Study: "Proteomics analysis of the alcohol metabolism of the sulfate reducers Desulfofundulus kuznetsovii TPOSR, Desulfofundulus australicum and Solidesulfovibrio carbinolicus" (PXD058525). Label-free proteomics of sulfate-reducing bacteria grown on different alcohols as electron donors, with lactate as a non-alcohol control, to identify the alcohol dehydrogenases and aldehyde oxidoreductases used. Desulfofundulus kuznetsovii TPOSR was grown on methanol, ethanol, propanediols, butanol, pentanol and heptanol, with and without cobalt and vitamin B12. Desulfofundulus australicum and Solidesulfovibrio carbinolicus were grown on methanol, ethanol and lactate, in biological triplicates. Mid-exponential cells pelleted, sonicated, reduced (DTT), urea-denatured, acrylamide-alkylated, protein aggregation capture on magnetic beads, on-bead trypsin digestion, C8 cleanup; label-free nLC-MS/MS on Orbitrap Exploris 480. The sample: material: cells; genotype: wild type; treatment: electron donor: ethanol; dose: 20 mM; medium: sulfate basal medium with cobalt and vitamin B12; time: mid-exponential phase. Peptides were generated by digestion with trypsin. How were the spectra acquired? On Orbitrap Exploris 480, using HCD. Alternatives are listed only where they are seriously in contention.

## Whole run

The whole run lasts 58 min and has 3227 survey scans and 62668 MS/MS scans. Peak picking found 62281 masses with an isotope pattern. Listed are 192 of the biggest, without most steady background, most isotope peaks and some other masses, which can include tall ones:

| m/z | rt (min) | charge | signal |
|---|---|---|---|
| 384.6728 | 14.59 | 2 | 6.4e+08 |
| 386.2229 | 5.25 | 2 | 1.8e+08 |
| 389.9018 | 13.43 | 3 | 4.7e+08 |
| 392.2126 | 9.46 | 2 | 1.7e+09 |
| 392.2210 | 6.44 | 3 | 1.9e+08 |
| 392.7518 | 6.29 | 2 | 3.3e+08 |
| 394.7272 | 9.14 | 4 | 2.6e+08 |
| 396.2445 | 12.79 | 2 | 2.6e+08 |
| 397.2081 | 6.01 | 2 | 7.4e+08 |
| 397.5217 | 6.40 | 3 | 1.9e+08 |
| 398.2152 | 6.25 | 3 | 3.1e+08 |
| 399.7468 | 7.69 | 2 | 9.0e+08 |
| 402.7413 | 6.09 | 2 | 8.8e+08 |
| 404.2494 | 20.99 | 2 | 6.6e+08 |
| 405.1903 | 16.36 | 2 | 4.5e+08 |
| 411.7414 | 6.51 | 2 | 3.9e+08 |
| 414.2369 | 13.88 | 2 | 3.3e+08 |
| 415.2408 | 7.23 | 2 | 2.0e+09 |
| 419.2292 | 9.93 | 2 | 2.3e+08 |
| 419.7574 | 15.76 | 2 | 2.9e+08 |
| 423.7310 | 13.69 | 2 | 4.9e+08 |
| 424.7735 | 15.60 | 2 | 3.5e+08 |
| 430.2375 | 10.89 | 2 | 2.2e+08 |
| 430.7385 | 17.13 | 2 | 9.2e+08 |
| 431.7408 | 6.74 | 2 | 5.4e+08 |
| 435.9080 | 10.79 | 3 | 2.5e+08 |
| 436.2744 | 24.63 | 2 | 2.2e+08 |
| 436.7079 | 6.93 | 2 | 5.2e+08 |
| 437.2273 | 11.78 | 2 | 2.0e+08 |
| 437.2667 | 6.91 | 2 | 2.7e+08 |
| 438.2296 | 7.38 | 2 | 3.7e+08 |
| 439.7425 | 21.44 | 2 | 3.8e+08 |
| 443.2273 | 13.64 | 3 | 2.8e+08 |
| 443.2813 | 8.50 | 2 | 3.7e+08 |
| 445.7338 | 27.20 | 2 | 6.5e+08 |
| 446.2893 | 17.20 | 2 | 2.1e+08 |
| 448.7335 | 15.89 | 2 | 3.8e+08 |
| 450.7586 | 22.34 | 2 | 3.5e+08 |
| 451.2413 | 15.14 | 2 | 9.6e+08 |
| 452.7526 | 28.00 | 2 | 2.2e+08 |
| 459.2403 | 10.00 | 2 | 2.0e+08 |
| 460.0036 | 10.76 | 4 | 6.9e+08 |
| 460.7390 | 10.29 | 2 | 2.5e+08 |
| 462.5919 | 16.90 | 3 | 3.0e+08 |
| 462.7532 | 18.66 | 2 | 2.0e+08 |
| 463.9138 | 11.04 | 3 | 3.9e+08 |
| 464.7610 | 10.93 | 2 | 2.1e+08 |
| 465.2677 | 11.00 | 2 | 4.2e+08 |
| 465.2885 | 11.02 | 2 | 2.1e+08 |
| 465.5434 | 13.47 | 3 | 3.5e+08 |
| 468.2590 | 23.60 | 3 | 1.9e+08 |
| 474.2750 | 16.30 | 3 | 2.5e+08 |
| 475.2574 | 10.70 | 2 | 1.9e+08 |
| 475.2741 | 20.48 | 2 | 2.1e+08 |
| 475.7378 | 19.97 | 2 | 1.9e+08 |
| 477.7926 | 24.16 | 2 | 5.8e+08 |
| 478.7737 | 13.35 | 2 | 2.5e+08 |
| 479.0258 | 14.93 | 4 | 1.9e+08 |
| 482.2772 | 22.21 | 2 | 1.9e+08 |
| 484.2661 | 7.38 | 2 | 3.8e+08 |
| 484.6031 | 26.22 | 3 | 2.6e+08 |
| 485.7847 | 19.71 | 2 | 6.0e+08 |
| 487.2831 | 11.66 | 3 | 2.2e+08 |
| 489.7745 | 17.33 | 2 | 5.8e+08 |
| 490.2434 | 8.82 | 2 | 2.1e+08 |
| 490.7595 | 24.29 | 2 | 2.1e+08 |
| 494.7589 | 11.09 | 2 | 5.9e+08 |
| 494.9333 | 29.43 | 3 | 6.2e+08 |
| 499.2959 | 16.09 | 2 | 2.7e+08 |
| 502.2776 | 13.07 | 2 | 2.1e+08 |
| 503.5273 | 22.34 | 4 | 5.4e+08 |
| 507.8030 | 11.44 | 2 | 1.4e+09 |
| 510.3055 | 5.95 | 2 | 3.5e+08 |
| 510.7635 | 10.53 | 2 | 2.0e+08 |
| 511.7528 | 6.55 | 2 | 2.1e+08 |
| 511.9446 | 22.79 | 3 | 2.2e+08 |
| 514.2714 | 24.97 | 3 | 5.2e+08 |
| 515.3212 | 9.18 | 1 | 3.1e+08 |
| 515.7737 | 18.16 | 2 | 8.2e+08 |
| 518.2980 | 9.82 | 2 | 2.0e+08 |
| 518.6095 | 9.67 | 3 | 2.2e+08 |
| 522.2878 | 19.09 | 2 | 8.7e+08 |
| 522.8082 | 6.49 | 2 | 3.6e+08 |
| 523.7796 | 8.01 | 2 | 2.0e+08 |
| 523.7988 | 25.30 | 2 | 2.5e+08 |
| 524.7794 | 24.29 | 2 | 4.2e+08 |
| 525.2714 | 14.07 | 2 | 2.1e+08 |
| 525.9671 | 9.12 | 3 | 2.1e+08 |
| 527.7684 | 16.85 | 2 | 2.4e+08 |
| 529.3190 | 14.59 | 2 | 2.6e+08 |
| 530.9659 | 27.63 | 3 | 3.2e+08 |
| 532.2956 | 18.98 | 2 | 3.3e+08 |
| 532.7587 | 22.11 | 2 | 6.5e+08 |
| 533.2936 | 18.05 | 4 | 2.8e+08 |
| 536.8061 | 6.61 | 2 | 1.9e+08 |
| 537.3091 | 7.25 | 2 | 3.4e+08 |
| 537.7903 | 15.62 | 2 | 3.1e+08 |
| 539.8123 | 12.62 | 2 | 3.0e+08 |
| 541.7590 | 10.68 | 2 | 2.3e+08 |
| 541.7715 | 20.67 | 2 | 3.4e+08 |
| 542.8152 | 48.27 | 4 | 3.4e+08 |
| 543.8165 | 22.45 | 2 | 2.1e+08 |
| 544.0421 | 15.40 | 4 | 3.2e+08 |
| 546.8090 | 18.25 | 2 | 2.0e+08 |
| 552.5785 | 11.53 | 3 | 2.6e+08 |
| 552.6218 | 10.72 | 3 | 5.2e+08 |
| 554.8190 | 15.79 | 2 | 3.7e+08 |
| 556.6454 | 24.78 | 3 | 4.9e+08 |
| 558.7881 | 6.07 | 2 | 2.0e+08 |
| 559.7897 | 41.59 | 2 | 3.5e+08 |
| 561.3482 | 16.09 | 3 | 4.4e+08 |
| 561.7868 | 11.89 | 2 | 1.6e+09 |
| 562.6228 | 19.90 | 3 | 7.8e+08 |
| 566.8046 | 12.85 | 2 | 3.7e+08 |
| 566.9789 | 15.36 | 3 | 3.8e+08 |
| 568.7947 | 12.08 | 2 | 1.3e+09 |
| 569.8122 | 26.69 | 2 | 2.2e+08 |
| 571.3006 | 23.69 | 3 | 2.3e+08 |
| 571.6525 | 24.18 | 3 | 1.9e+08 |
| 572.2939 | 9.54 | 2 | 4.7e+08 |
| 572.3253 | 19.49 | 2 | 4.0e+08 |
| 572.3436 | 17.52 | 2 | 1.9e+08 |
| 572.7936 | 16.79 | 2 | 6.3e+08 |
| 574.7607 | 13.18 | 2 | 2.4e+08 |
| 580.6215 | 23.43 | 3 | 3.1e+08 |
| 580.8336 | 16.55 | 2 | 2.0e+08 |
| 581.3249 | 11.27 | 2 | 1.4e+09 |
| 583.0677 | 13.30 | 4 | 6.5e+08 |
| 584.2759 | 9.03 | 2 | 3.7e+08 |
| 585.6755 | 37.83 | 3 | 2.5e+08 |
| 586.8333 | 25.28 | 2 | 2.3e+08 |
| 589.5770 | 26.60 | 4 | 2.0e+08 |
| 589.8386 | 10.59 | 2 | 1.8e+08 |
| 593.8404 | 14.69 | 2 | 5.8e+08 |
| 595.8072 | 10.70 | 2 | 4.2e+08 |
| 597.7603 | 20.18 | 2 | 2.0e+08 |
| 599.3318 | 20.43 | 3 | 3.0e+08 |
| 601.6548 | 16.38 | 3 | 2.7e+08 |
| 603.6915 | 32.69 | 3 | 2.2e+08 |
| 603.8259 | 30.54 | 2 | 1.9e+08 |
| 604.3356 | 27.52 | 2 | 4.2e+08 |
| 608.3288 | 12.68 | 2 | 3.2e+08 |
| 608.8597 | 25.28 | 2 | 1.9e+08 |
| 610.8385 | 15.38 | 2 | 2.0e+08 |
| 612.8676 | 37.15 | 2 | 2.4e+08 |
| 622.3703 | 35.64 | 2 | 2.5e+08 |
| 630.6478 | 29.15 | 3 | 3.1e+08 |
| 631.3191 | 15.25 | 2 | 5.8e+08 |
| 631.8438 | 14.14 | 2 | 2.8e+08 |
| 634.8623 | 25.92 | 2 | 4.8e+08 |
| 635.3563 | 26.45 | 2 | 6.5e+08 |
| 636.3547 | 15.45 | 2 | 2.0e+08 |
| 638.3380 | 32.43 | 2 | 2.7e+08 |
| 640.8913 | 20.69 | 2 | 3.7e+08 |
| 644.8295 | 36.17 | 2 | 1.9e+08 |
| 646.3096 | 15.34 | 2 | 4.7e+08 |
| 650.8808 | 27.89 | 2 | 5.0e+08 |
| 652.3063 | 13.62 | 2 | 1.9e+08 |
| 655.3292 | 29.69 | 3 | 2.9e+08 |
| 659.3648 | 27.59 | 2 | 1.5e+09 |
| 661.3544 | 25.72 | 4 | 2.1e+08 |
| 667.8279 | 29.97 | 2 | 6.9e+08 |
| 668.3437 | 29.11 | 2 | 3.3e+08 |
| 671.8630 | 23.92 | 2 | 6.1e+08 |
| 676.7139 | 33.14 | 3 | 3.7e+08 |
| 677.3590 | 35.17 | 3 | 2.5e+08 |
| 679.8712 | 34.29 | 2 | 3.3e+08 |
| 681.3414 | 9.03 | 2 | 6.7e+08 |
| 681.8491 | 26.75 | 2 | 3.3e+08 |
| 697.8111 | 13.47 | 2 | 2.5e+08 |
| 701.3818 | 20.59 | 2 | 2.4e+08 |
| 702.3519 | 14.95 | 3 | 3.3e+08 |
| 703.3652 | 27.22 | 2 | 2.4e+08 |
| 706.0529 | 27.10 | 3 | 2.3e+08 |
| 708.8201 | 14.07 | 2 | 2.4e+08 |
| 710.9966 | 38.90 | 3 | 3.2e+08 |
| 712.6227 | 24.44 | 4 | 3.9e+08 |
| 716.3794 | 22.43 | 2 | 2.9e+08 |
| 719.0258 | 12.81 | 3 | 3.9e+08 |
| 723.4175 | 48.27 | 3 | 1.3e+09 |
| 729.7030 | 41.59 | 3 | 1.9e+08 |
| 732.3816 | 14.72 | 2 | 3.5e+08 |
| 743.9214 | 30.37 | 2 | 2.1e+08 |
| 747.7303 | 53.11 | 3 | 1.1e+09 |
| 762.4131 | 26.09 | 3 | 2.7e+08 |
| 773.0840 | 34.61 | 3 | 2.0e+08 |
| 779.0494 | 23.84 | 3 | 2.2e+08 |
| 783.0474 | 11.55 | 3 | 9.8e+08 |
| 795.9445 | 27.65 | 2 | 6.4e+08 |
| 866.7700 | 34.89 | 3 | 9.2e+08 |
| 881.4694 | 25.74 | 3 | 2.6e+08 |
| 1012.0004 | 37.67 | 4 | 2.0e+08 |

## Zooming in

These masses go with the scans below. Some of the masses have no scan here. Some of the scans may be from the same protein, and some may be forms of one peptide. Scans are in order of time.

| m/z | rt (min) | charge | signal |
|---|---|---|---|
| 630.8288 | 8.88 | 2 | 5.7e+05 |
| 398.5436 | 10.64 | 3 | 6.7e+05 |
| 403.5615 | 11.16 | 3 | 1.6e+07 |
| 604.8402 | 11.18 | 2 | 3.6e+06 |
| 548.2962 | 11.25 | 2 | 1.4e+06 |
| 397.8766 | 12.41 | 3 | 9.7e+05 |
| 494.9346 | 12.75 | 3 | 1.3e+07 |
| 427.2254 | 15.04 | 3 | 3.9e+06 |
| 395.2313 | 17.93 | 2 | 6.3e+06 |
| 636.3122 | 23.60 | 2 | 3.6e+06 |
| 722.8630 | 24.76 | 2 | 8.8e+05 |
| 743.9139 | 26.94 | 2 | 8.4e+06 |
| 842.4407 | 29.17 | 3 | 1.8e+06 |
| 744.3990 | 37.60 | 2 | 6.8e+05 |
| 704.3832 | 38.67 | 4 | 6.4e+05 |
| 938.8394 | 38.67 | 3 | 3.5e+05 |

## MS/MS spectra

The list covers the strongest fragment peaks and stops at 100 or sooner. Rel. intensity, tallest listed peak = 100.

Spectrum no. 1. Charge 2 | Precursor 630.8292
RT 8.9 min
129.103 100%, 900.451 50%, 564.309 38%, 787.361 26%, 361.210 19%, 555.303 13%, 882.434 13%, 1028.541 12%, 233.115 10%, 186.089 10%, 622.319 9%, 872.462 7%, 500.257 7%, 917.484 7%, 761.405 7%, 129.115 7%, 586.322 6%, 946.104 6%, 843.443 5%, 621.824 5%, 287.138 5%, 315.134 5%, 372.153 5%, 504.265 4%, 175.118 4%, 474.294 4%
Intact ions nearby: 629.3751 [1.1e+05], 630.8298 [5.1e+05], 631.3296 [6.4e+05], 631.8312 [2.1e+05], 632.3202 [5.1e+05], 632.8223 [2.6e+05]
Best hit: GGAEGKGTEIKVD [0.99]
Protein: Hydrophobe/amphiphile efflux-1 family RND transporter (C3Y92_18235, A0A4P6I4X7, Solidesulfovibrio carbinolicus)
Labelled peaks: 186.09: b3, 233.12: y2, 287.14: a4, 315.13: b4, 361.21: y3, 372.15: b5, 474.29: y4, 555.30: b12-H2O^2, 564.31: b12^2, 621.82: p-H2O^2, 622.32: p-NH3^2, 761.41: y7, 787.36: b9, 882.43: b10-H2O, 900.45: b10, 1028.54: b11

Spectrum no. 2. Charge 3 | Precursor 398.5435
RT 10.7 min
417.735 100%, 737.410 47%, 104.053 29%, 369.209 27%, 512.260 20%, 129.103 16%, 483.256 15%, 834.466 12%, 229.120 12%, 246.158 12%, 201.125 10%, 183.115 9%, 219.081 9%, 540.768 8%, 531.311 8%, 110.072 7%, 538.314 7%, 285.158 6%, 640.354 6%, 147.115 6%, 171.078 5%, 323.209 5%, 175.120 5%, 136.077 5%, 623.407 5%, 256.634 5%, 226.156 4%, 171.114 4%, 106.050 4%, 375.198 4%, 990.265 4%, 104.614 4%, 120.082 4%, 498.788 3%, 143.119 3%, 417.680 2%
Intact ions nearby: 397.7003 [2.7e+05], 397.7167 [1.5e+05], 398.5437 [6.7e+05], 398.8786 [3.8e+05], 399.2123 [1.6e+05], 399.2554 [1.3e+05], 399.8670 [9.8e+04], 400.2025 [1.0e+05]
Best hit: LDMPPKHEAR [0.99]
Protein: Glycosyl transferase (C3Y92_01140, A0A4P6HHF6, Solidesulfovibrio carbinolicus)
Labelled peaks: 104.05: imm(M), 110.07: imm(H), 175.12: y1, 201.13: a2, 226.16: int PK, 229.12: b2, 246.16: y2, 256.63: y4^2, 323.21: int PPK, 369.21: y6^2, 375.20: y3, 417.74: y7^2, 483.26: y8^2, 512.26: y4, 540.77: y9^2, 640.35: y5, 737.41: y6, 834.47: y7

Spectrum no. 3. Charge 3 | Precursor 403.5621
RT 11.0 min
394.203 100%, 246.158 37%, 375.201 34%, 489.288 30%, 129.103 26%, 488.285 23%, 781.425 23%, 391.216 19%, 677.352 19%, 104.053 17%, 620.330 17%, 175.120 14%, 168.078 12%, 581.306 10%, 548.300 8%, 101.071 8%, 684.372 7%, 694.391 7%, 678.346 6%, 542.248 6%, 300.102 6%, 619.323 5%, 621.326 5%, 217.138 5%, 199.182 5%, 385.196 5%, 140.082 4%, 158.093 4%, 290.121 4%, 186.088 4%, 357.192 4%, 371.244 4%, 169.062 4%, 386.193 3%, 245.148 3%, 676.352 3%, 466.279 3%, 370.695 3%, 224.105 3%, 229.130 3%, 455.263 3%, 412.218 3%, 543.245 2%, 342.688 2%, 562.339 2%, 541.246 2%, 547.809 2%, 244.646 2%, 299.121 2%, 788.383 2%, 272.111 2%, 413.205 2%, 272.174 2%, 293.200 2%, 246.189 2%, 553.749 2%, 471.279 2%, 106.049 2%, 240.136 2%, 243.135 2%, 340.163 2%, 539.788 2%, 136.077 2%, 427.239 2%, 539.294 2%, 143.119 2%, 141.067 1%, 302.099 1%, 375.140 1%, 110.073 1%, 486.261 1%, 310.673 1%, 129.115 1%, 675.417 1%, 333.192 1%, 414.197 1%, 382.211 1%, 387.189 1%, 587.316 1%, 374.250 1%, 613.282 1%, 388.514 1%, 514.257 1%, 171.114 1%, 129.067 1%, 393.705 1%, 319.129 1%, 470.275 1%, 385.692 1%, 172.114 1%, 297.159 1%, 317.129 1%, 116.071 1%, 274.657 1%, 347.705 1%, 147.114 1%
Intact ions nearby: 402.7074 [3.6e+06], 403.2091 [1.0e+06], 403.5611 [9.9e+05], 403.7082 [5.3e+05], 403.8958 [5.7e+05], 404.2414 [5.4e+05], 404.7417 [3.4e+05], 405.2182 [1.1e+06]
Best hit: IGEKPPTDVPR [0.99]
Protein: Glycosyl transferase (C3Y92_01140, A0A4P6HHF6, Solidesulfovibrio carbinolicus)
Labelled peaks: 129.12: imm(R), 143.12: a2, 158.09: y1-NH3, 171.11: b2, 175.12: y1, 272.17: y2, 342.69: y6^2, 371.24: y3, 382.21: y7-H2O^2, 391.22: y7^2, 455.26: y8^2, 486.26: y4, 539.29: y10-H2O^2, 539.79: y10-NH3^2, 548.30: y10^2, 587.32: y5, 684.37: y6, 781.43: y7
Apparently also in the isolation window: QGMLEAR [z=2] - 186.09: b2, 246.16: y2, 317.13: b3, 375.20: y3, 488.29: y4, 619.32: y5, 676.35: y6

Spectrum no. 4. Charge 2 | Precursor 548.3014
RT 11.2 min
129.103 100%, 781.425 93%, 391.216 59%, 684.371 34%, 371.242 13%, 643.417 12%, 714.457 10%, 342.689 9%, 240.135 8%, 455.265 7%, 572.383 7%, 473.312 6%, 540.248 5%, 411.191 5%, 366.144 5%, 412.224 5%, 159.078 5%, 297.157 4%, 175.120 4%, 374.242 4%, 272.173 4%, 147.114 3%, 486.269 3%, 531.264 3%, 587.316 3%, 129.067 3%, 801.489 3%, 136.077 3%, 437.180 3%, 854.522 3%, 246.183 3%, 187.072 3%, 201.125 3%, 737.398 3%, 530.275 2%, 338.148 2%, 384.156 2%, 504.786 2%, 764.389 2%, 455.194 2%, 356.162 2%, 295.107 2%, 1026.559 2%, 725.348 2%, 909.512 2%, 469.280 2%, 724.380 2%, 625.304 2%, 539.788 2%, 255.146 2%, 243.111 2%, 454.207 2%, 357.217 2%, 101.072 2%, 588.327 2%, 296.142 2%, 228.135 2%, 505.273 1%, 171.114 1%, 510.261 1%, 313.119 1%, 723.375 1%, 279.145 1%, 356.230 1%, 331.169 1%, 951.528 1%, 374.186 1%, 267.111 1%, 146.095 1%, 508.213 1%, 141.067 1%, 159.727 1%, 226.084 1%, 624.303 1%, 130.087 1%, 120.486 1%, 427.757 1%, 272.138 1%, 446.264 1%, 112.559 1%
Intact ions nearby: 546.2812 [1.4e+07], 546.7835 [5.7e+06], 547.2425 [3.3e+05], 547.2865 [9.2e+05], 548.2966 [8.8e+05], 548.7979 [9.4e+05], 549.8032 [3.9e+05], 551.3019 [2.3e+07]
Compared with scan 3, this peptide measures about 113.08 Da lighter. The peaks in common include that scan's y3, y4, y5, y6, y6^2, y7, y7^2 and y8^2.
Best hit: GEKPPTDVPR [0.90]
Protein: Glycosyl transferase (C3Y92_01140, A0A4P6HHF6, Solidesulfovibrio carbinolicus)
Labelled peaks: 159.08: a2, 175.12: y1, 187.07: b2, 255.15: y2-NH3, 272.17: y2, 297.16: b3-H2O, 342.69: y6^2, 371.24: y3, 391.22: y7^2, 411.19: int PPTD, 412.22: b4, 446.26: y8-H2O^2, 455.27: y8^2, 486.27: y4, 510.26: int PPTDV, 539.79: p-NH3^2, 587.32: y5, 684.37: y6, 725.35: b7, 764.39: y7-NH3, 781.43: y7, 909.51: y8

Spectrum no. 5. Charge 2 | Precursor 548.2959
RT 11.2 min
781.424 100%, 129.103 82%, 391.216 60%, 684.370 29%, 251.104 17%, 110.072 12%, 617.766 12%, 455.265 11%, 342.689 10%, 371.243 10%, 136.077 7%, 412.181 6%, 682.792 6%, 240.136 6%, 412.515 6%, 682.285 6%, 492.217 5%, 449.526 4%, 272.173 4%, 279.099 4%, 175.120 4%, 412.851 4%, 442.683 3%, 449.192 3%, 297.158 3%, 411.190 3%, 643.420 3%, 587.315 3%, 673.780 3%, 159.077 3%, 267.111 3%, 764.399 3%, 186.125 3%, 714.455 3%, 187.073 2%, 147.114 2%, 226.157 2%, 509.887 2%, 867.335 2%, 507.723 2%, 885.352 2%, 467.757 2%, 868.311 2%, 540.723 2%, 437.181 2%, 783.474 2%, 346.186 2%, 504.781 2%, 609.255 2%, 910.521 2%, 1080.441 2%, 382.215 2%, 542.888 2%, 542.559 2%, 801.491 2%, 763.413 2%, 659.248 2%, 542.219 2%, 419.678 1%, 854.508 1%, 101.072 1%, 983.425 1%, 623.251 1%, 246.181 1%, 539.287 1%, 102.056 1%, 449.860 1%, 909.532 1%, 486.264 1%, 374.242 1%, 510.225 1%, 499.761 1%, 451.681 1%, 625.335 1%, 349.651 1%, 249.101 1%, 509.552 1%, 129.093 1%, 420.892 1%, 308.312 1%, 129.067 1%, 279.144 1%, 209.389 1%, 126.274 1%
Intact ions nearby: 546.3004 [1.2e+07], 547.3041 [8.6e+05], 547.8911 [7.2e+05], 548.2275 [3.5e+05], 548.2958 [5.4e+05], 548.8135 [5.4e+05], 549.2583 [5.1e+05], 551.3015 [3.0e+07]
The same precursor as scan 4 and at about the same time. Recurring here: that scan's y3, y4, y5, y6, y6^2, y7, y7^2 and y8^2.
Best hit: GEKPPTDVPR [0.99]
Protein: Glycosyl transferase (C3Y92_01140, A0A4P6HHF6, Solidesulfovibrio carbinolicus)
Labelled peaks: 102.06: imm(E), 159.08: a2, 175.12: y1, 187.07: b2, 226.16: int KP, 272.17: y2, 297.16: b3-H2O, 342.69: y6^2, 371.24: y3, 382.22: y7-H2O^2, 391.22: y7^2, 411.19: int PPTD, 455.27: y8^2, 486.26: y4, 539.29: p-H2O^2, 587.32: y5, 684.37: y6, 763.41: y7-H2O, 764.40: y7-NH3, 781.42: y7

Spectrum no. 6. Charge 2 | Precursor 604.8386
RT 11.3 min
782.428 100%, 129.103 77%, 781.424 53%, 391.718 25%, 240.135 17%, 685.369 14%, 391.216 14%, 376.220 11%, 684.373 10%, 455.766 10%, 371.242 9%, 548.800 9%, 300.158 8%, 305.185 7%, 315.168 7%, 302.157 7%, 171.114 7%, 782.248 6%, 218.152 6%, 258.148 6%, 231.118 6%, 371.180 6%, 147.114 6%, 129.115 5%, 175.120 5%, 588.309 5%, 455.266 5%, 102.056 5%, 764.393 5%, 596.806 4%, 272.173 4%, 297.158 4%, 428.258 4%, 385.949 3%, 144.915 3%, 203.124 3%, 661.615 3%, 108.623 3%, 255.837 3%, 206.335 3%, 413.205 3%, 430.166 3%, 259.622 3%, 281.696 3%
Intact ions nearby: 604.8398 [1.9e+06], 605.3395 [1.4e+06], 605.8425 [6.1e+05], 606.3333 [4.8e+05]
Same neutral mass as scan 3, in a different charge state and at about the same time. Shared peaks include scan 3's b2, y1, y2, y3, y6, y7, y7^2 and y8^2.
Best hit: IGEKPPTDVPR [0.99]
Protein: Glycosyl transferase (C3Y92_01140, A0A4P6HHF6, Solidesulfovibrio carbinolicus)
Labelled peaks: 102.06: imm(E), 129.12: imm(R), 171.11: b2, 175.12: y1, 272.17: y2, 297.16: int GEK-H2O, 300.16: b3, 315.17: int GEK, 371.24: y3, 391.22: y7^2, 413.21: int PTDV, 428.26: b4, 455.27: y8^2, 684.37: y6, 764.39: y7-NH3, 781.42: y7

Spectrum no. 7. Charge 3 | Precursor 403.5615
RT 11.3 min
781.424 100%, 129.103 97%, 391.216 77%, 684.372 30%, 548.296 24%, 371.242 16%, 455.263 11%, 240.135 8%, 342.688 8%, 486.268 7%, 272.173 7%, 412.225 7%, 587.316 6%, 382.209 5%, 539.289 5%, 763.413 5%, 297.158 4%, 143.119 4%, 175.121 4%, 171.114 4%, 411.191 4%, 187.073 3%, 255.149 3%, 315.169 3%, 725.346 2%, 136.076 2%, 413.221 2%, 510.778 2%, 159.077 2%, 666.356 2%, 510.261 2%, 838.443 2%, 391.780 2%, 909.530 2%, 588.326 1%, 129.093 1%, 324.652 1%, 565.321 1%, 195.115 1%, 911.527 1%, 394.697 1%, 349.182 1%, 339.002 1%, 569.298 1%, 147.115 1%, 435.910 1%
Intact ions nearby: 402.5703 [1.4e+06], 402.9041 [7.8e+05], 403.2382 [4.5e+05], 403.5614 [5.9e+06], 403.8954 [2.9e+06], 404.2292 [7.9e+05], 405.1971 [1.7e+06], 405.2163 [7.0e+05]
The same neutral mass as scan 6, in a different charge state and at about the same time. The peaks in common include scan 6's b2, y1, y2, y3, y6, y7, y7^2 and y8^2.
Best hit: IGEKPPTDVPR [0.99]
Protein: Glycosyl transferase (C3Y92_01140, A0A4P6HHF6, Solidesulfovibrio carbinolicus)
Labelled peaks: 143.12: a2, 159.08: int GE-CO, 171.11: b2, 175.12: y1, 187.07: int GE, 195.12: int PP, 255.15: y2-NH3, 272.17: y2, 297.16: int GEK-H2O, 315.17: int GEK, 342.69: y6^2, 371.24: y3, 382.21: y7-H2O^2, 391.22: y7^2, 411.19: int PPTD, 455.26: y8^2, 486.27: y4, 510.26: int PPTDV, 510.78: y9-H2O^2, 539.29: y10-H2O^2, 548.30: y10^2, 587.32: y5, 666.36: y6-H2O, 684.37: y6, 763.41: y7-H2O, 781.42: y7, 838.44: b8, 909.53: y8

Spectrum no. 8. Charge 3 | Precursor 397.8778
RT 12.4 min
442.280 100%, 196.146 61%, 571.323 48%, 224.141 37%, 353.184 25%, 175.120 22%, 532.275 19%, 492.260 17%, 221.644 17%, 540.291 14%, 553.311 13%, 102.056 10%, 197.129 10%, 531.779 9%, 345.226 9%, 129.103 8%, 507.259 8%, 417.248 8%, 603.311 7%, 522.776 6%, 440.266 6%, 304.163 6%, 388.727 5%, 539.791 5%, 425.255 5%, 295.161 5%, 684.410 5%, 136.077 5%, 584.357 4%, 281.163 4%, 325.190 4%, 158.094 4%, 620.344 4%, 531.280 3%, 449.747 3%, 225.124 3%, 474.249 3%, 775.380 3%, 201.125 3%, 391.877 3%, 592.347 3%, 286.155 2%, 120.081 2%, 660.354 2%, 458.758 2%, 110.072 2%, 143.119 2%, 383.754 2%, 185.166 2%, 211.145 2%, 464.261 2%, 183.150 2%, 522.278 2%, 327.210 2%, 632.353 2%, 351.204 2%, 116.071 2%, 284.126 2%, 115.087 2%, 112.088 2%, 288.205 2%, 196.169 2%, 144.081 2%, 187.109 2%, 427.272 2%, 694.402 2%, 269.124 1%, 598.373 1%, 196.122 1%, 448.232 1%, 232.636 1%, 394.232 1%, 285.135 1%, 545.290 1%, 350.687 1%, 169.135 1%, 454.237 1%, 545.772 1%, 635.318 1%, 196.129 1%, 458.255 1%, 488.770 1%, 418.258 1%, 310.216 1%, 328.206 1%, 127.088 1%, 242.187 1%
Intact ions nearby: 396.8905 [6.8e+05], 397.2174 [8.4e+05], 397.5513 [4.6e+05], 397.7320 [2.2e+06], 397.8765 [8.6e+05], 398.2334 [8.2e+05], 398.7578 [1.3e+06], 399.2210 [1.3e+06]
Best hit: FRTSPADIER [0.99]
Protein: Hydrophobe/amphiphile efflux-1 family RND transporter (C3Y92_18235, A0A4P6I4X7, Solidesulfovibrio carbinolicus)
Labelled peaks: 102.06: imm(E), 112.09: imm(R-NH3), 120.08: imm(F), 144.08: b2-NH3^2, 158.09: y1-NH3, 175.12: y1, 286.16: y2-H2O, 295.16: b5^2, 304.16: y2, 350.69: y6^2, 391.88: p-H2O^3, 417.25: y3, 464.26: a4, 474.25: b4-H2O, 492.26: b4, 522.78: y9^2, 532.28: y4, 603.31: y5, 632.35: a6, 660.35: b6, 775.38: b7

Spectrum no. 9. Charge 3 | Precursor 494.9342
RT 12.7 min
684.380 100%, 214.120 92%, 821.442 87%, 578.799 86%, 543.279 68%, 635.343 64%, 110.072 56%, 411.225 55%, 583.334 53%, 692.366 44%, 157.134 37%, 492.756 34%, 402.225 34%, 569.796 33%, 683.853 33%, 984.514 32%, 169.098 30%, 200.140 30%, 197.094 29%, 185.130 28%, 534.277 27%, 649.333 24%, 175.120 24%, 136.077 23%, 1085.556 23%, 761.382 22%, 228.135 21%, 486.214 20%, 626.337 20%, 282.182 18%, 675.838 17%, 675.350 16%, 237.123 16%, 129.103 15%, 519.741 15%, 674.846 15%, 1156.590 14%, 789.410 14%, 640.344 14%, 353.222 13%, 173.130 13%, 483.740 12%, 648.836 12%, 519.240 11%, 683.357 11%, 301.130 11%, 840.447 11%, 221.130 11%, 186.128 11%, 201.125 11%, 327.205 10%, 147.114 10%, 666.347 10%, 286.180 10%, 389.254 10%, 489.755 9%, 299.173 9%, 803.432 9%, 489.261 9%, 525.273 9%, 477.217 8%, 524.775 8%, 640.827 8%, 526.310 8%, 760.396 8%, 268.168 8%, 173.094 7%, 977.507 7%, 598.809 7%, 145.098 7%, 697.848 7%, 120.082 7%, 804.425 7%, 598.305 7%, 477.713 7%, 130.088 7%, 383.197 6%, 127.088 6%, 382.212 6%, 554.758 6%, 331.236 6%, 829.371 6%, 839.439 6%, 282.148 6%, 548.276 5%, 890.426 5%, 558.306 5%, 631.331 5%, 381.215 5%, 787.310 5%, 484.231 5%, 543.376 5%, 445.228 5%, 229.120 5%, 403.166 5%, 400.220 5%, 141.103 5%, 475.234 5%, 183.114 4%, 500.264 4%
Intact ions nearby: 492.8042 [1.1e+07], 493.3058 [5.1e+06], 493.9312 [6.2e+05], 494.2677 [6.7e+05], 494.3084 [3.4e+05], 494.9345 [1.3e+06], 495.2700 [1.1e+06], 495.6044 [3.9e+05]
Best hit: VNLATYHTGHTLR [0.99]
Protein: Glycosyl transferase (C3Y92_01140, A0A4P6HHF6, Solidesulfovibrio carbinolicus)
Labelled peaks: 110.07: imm(H), 136.08: imm(Y), 145.10: int AT-CO, 157.13: int LA-CO, 173.09: int AT, 175.12: y1, 185.13: int LA, 186.13: a2, 197.09: b2-NH3, 200.14: int NL-CO, 214.12: b2, 228.14: int NL, 268.17: int LAT-H2O, 286.18: int LAT, 299.17: int NLA, 301.13: int YH, 327.21: b3, 381.22: b4-NH3, 389.25: y3, 400.22: int NLAT, 402.23: y7-H2O^2, 411.23: y7^2, 489.26: p-NH3^3, 492.76: y8^2, 526.31: y4, 534.28: y9-H2O^2, 543.28: y9^2, 569.80: y10-H2O^2, 578.80: y10^2, 583.33: y5, 598.31: b11^2, 598.81: b11^2 13C, 626.34: y11-H2O^2, 635.34: y11^2, 683.36: y12-H2O^2, 683.85: y12-NH3^2, 684.38: y6, 692.37: y12^2, 803.43: y7-H2O, 804.43: y7-NH3, 821.44: y7, 984.51: y8, 1085.56: y9, 1156.59: y10

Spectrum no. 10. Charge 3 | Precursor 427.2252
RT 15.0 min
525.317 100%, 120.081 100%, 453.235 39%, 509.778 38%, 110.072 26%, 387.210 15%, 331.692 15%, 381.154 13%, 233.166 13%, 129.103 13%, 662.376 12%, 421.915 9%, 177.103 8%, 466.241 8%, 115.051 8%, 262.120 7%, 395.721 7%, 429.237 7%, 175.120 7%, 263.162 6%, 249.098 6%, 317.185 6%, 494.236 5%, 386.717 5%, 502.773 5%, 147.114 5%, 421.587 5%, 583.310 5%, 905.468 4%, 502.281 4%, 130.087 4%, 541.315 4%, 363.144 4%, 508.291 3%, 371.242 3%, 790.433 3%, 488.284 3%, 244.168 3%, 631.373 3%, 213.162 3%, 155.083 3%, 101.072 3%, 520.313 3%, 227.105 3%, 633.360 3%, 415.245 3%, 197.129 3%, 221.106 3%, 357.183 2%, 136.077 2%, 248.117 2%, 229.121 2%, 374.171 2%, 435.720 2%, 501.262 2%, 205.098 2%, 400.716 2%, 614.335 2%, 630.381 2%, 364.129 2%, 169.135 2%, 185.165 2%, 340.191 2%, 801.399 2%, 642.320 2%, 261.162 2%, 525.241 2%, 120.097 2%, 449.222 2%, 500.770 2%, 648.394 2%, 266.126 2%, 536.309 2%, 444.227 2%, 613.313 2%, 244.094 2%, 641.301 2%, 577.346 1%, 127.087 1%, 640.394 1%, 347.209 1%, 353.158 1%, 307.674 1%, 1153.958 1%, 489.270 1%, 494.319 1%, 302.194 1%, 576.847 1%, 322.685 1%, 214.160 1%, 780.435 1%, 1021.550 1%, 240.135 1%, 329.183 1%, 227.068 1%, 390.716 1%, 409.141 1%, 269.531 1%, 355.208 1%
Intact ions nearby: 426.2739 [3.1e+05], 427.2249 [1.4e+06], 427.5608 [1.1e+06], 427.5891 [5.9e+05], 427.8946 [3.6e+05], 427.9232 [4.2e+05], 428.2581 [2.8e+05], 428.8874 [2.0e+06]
Best hit: GGFIDQHPGPVR [0.99]
Protein: Glycosyl transferase (C3Y92_01140, A0A4P6HHF6, Solidesulfovibrio carbinolicus)
Labelled peaks: 101.07: imm(Q), 110.07: imm(H), 115.05: b2, 120.08: imm(F), 127.09: int PG-CO, 155.08: int PG, 169.14: int PV-CO, 175.12: y1, 177.10: int GF-CO, 197.13: int PV, 205.10: int GF, 229.12: int ID, 233.17: int FI-CO, 244.09: int DQ, 261.16: int FI, 262.12: b3, 263.16: y5^2, 266.13: int QH, 331.69: y6^2, 371.24: y3, 381.15: int DQH, 387.21: y7-NH3^2, 395.72: y7^2, 444.23: y8-H2O^2, 453.24: y8^2, 494.24: int IDQH, 500.77: y9-H2O^2, 501.26: y9-NH3^2, 508.29: y5-NH3, 509.78: y9^2, 525.32: y5, 583.31: y10^2, 662.38: y6, 790.43: y7, 905.47: y8

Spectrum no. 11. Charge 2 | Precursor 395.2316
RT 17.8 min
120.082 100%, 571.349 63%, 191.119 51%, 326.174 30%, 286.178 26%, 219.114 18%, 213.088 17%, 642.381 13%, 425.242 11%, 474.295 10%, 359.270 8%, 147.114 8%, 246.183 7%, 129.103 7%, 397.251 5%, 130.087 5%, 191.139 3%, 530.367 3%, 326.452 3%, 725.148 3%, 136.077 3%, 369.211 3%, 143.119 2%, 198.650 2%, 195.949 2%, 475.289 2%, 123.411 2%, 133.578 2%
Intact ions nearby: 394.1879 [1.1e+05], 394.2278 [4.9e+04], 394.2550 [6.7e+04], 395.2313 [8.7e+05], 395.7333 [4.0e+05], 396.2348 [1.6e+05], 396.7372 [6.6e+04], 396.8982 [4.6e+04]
Best hit: FAPDIVK [0.99]
Protein: Glycosyl transferase (C3Y92_01140, A0A4P6HHF6, Solidesulfovibrio carbinolicus)
Labelled peaks: 120.08: imm(F), 129.10: y1-H2O, 130.09: y1-NH3, 147.11: y1, 191.12: a2, 213.09: int PD, 219.11: b2, 246.18: y2, 286.18: y5^2, 326.17: int PDI, 359.27: y3, 425.24: int PDIV, 474.30: y4, 571.35: y5, 642.38: y6

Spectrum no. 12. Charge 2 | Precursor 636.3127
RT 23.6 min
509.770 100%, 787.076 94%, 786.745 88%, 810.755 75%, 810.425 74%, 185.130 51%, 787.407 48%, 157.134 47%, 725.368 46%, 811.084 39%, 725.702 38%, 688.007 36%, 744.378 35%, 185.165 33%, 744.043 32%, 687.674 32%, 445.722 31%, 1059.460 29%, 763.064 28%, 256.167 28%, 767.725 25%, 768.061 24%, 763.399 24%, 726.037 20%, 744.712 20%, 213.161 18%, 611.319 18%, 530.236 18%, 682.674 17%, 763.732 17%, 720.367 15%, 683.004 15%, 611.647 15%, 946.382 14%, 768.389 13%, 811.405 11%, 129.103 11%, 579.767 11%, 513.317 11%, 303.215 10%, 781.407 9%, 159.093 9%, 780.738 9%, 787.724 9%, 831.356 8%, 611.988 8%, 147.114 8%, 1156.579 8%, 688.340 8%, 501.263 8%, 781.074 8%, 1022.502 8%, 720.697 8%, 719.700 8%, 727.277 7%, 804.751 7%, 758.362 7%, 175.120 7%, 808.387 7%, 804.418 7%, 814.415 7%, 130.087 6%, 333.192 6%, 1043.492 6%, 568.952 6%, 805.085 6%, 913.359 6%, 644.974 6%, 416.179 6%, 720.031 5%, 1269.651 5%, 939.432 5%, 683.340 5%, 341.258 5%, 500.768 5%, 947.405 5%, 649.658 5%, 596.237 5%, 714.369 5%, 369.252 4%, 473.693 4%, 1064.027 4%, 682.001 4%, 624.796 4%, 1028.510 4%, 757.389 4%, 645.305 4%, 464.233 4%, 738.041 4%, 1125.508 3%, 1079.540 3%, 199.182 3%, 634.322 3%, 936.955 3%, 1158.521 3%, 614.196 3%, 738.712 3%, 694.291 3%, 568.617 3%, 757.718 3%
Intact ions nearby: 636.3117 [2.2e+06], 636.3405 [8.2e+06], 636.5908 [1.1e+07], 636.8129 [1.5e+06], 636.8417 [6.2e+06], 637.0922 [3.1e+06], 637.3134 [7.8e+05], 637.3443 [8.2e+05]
Best hit: IVLDHDDMWK [0.90]
Protein: Glycosyl transferase (C3Y92_01140, A0A4P6HHF6, Solidesulfovibrio carbinolicus)
Labelled peaks: 129.10: y1-H2O, 130.09: y1-NH3, 147.11: y1, 159.09: imm(W), 185.17: a2, 213.16: b2, 333.19: y2, 416.18: y6^2, 464.23: y3, 473.69: y7^2, 530.24: y8^2, 579.77: y9^2, 694.29: y5, 808.39: b7, 831.36: y6, 939.43: b8, 946.38: y7, 1059.46: y8, 1125.51: b9, 1158.52: y9

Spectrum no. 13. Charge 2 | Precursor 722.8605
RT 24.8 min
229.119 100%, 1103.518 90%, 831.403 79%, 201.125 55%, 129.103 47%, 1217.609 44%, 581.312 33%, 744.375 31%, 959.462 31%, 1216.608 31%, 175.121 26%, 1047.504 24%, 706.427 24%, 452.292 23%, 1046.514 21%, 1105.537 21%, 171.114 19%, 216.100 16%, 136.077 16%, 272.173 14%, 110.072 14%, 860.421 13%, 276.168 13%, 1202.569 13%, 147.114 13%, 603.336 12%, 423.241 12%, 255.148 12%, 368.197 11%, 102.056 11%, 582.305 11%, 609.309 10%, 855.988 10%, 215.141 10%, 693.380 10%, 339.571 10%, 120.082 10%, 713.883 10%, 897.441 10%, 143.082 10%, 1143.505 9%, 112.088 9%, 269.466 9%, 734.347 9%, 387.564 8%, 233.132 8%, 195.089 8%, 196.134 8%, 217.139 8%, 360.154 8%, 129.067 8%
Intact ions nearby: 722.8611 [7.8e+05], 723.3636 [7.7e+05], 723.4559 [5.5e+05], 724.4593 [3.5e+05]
Best hit: VELGSQSYSAFTR [0.99]
Protein: Hydrophobe/amphiphile efflux-1 family RND transporter (C3Y92_18235, A0A4P6I4X7, Solidesulfovibrio carbinolicus)
Labelled peaks: 102.06: imm(E), 112.09: imm(R-NH3), 120.08: imm(F), 136.08: imm(Y), 171.11: int LG, 175.12: y1, 201.13: a2, 216.10: int SQ, 229.12: b2, 276.17: y2, 360.15: int GSQS, 423.24: y3, 581.31: y5, 744.38: y6, 831.40: y7, 959.46: y8, 1046.51: y9, 1103.52: y10, 1216.61: y11, 1217.61: y11 13C

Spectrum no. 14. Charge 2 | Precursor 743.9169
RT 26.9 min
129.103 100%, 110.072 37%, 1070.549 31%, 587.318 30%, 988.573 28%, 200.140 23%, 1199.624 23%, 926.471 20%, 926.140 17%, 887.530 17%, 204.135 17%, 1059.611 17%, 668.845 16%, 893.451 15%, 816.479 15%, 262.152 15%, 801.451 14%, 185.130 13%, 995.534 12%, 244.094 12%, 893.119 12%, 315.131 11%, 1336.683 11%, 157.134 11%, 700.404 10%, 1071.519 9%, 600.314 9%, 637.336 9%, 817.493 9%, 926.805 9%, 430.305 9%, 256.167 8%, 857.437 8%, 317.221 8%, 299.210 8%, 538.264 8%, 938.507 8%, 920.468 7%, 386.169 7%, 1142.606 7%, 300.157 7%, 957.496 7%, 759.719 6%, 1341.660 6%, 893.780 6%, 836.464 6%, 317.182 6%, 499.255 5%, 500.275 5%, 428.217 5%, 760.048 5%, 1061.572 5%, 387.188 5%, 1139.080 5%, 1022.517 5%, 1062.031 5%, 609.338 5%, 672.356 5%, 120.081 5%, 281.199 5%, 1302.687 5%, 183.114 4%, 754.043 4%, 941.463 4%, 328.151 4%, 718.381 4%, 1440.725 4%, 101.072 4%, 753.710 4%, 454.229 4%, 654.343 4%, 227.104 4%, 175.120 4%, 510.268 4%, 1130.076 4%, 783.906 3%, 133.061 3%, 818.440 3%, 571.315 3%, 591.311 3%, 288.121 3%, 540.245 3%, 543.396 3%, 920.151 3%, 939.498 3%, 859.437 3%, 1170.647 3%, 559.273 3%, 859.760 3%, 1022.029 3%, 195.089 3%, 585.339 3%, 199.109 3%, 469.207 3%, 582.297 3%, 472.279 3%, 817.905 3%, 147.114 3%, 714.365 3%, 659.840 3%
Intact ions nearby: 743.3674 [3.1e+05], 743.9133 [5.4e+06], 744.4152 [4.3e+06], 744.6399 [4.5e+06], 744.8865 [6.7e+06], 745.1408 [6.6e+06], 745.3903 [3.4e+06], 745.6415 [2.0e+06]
Best hit: IADQATAASDILIGK [0.99]
Protein: Glycosyl transferase (C3Y92_01140, A0A4P6HHF6, Solidesulfovibrio carbinolicus)
Labelled peaks: 101.07: imm(Q), 129.10: y1-H2O, 147.11: y1, 157.13: a2, 185.13: b2, 204.14: y2, 300.16: b3, 317.22: y3, 428.22: b4, 430.31: y4, 499.26: b5, 582.30: b6-H2O, 585.34: y12-H2O^2, 816.48: y8, 887.53: y9, 988.57: y10, 1059.61: y11, 1170.65: y12-NH3, 1302.69: y13
Apparently also in the isolation window: AKVTEGIHPETVFMVHGFGHTLPVESR [z=4] - 175.12: y1, 200.14: b2, 262.15: y2, 299.21: b3, 587.32: y5, 700.40: y6, 801.45: y7, 836.46: b8, 938.51: y8, 995.53: y9, 1142.61: y10, 1199.62: y11, 1336.68: y12

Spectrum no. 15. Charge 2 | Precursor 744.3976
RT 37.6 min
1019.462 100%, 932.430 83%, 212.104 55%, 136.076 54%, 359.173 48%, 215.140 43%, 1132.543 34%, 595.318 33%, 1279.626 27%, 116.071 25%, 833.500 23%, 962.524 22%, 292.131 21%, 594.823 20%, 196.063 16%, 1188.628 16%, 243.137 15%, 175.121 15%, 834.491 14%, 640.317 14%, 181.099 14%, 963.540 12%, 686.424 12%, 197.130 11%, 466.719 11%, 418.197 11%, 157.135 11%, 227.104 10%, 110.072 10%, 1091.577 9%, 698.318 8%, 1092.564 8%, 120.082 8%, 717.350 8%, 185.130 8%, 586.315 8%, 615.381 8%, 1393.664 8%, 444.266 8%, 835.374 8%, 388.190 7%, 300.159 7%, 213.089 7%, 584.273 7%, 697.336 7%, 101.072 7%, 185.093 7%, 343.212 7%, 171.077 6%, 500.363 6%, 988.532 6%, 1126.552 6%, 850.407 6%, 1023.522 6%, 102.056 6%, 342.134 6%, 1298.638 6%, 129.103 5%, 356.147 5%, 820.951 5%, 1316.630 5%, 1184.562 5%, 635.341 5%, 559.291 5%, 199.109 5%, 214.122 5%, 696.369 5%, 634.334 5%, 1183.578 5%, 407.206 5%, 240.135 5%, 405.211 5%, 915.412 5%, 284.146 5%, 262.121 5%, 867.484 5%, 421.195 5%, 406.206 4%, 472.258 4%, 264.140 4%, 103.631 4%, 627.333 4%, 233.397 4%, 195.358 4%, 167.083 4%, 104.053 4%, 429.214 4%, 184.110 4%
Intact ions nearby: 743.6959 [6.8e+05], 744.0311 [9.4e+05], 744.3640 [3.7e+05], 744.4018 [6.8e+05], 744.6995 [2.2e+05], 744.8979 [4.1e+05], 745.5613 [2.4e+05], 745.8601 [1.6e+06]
Best hit: LADPEEFADIIVR [0.99]
Protein: Hydrophobe/amphiphile efflux-1 family RND transporter (C3Y92_18235, A0A4P6I4X7, Solidesulfovibrio carbinolicus)
Labelled peaks: 102.06: imm(E), 120.08: imm(F), 157.14: a2, 175.12: y1, 185.13: b2, 300.16: b3, 500.36: y4, 586.32: y10-NH3^2, 594.82: y10^2, 615.38: y5, 686.42: y6, 833.50: y7, 962.52: y8, 1091.58: y9, 1188.63: y10

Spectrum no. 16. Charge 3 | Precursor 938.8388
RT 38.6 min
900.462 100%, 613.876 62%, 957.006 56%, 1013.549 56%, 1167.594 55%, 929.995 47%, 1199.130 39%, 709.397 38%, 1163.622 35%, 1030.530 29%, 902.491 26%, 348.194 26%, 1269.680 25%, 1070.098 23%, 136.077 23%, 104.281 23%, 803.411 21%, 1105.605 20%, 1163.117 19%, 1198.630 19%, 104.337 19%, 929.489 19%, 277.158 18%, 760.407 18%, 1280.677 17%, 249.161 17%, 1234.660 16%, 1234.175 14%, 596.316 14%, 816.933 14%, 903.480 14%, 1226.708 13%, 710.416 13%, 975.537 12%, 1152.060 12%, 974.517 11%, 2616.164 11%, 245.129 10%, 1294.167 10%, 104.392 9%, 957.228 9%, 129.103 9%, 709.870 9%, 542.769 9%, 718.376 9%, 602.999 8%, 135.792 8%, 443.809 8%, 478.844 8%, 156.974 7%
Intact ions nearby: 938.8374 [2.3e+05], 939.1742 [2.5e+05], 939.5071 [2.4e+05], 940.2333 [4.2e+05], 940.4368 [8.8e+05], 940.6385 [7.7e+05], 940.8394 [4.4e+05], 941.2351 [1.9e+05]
Best hit: YLAAADALLLPMDDDPIEKARFPIR [0.90]
Protein: Glycosyl transferase (C3Y92_01140, A0A4P6HHF6, Solidesulfovibrio carbinolicus)
Labelled peaks: 136.08: imm(Y), 245.13: int FP, 249.16: a2, 277.16: b2, 348.19: b3, 613.88: y10^2, 900.46: y15^2, 902.49: b9, 957.01: y16^2, 1013.55: y17^2, 1070.10: y18^2, 1105.61: y19^2, 1163.12: y20^2, 1163.62: y20^2 13C, 1198.63: y21^2, 1199.13: y21^2 13C, 1234.18: y22^2, 1269.68: y23^2

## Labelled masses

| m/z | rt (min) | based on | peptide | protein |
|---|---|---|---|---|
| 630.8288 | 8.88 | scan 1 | GGAEGKGTEIKVD | Hydrophobe/amphiphile efflux-1 family RND transporter (A0A4P6I4X7) |
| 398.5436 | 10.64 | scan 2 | LDMPPKHEAR | Glycosyl transferase (A0A4P6HHF6) |
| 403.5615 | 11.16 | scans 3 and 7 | IGEKPPTDVPR | Glycosyl transferase (A0A4P6HHF6) |
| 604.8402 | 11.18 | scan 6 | IGEKPPTDVPR | Glycosyl transferase (A0A4P6HHF6) |
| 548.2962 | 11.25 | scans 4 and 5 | GEKPPTDVPR | Glycosyl transferase (A0A4P6HHF6) |
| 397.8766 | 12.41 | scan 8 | FRTSPADIER | Hydrophobe/amphiphile efflux-1 family RND transporter (A0A4P6I4X7) |
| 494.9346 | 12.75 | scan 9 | VNLATYHTGHTLR | Glycosyl transferase (A0A4P6HHF6) |
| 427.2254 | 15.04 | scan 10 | GGFIDQHPGPVR | Glycosyl transferase (A0A4P6HHF6) |
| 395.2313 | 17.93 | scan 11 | FAPDIVK | Glycosyl transferase (A0A4P6HHF6) |
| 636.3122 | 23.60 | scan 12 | IVLDHDDMWK | Glycosyl transferase (A0A4P6HHF6) |
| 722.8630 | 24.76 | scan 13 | VELGSQSYSAFTR | Hydrophobe/amphiphile efflux-1 family RND transporter (A0A4P6I4X7) |
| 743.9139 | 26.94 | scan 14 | IADQATAASDILIGK | Glycosyl transferase (A0A4P6HHF6) |
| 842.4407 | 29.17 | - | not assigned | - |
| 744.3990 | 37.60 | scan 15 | LADPEEFADIIVR | Hydrophobe/amphiphile efflux-1 family RND transporter (A0A4P6I4X7) |
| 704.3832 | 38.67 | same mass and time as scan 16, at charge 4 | YLAAADALLLPMDDDPIEKARFPIR | Glycosyl transferase (A0A4P6HHF6) |
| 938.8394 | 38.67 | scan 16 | YLAAADALLLPMDDDPIEKARFPIR | Glycosyl transferase (A0A4P6HHF6) |

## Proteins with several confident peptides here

- Scans 1, 8, 13 and 15: 4 peptides of Hydrophobe/amphiphile efflux-1 family RND transporter (C3Y92_18235, A0A4P6I4X7, Solidesulfovibrio carbinolicus). These scans cover residues 241-253, 269-281, 777-786 and 1034-1046 of its 1046 residues.
- Scans 2, 3, 4, 5, 6, 7, 9, 10, 11, 12, 14 and 16: 9 peptides of Glycosyl transferase (C3Y92_01140, A0A4P6HHF6, Solidesulfovibrio carbinolicus). These scans cover residues 62-74, 116-137, 150-164, 186-195 and 260-302 of its 390 residues.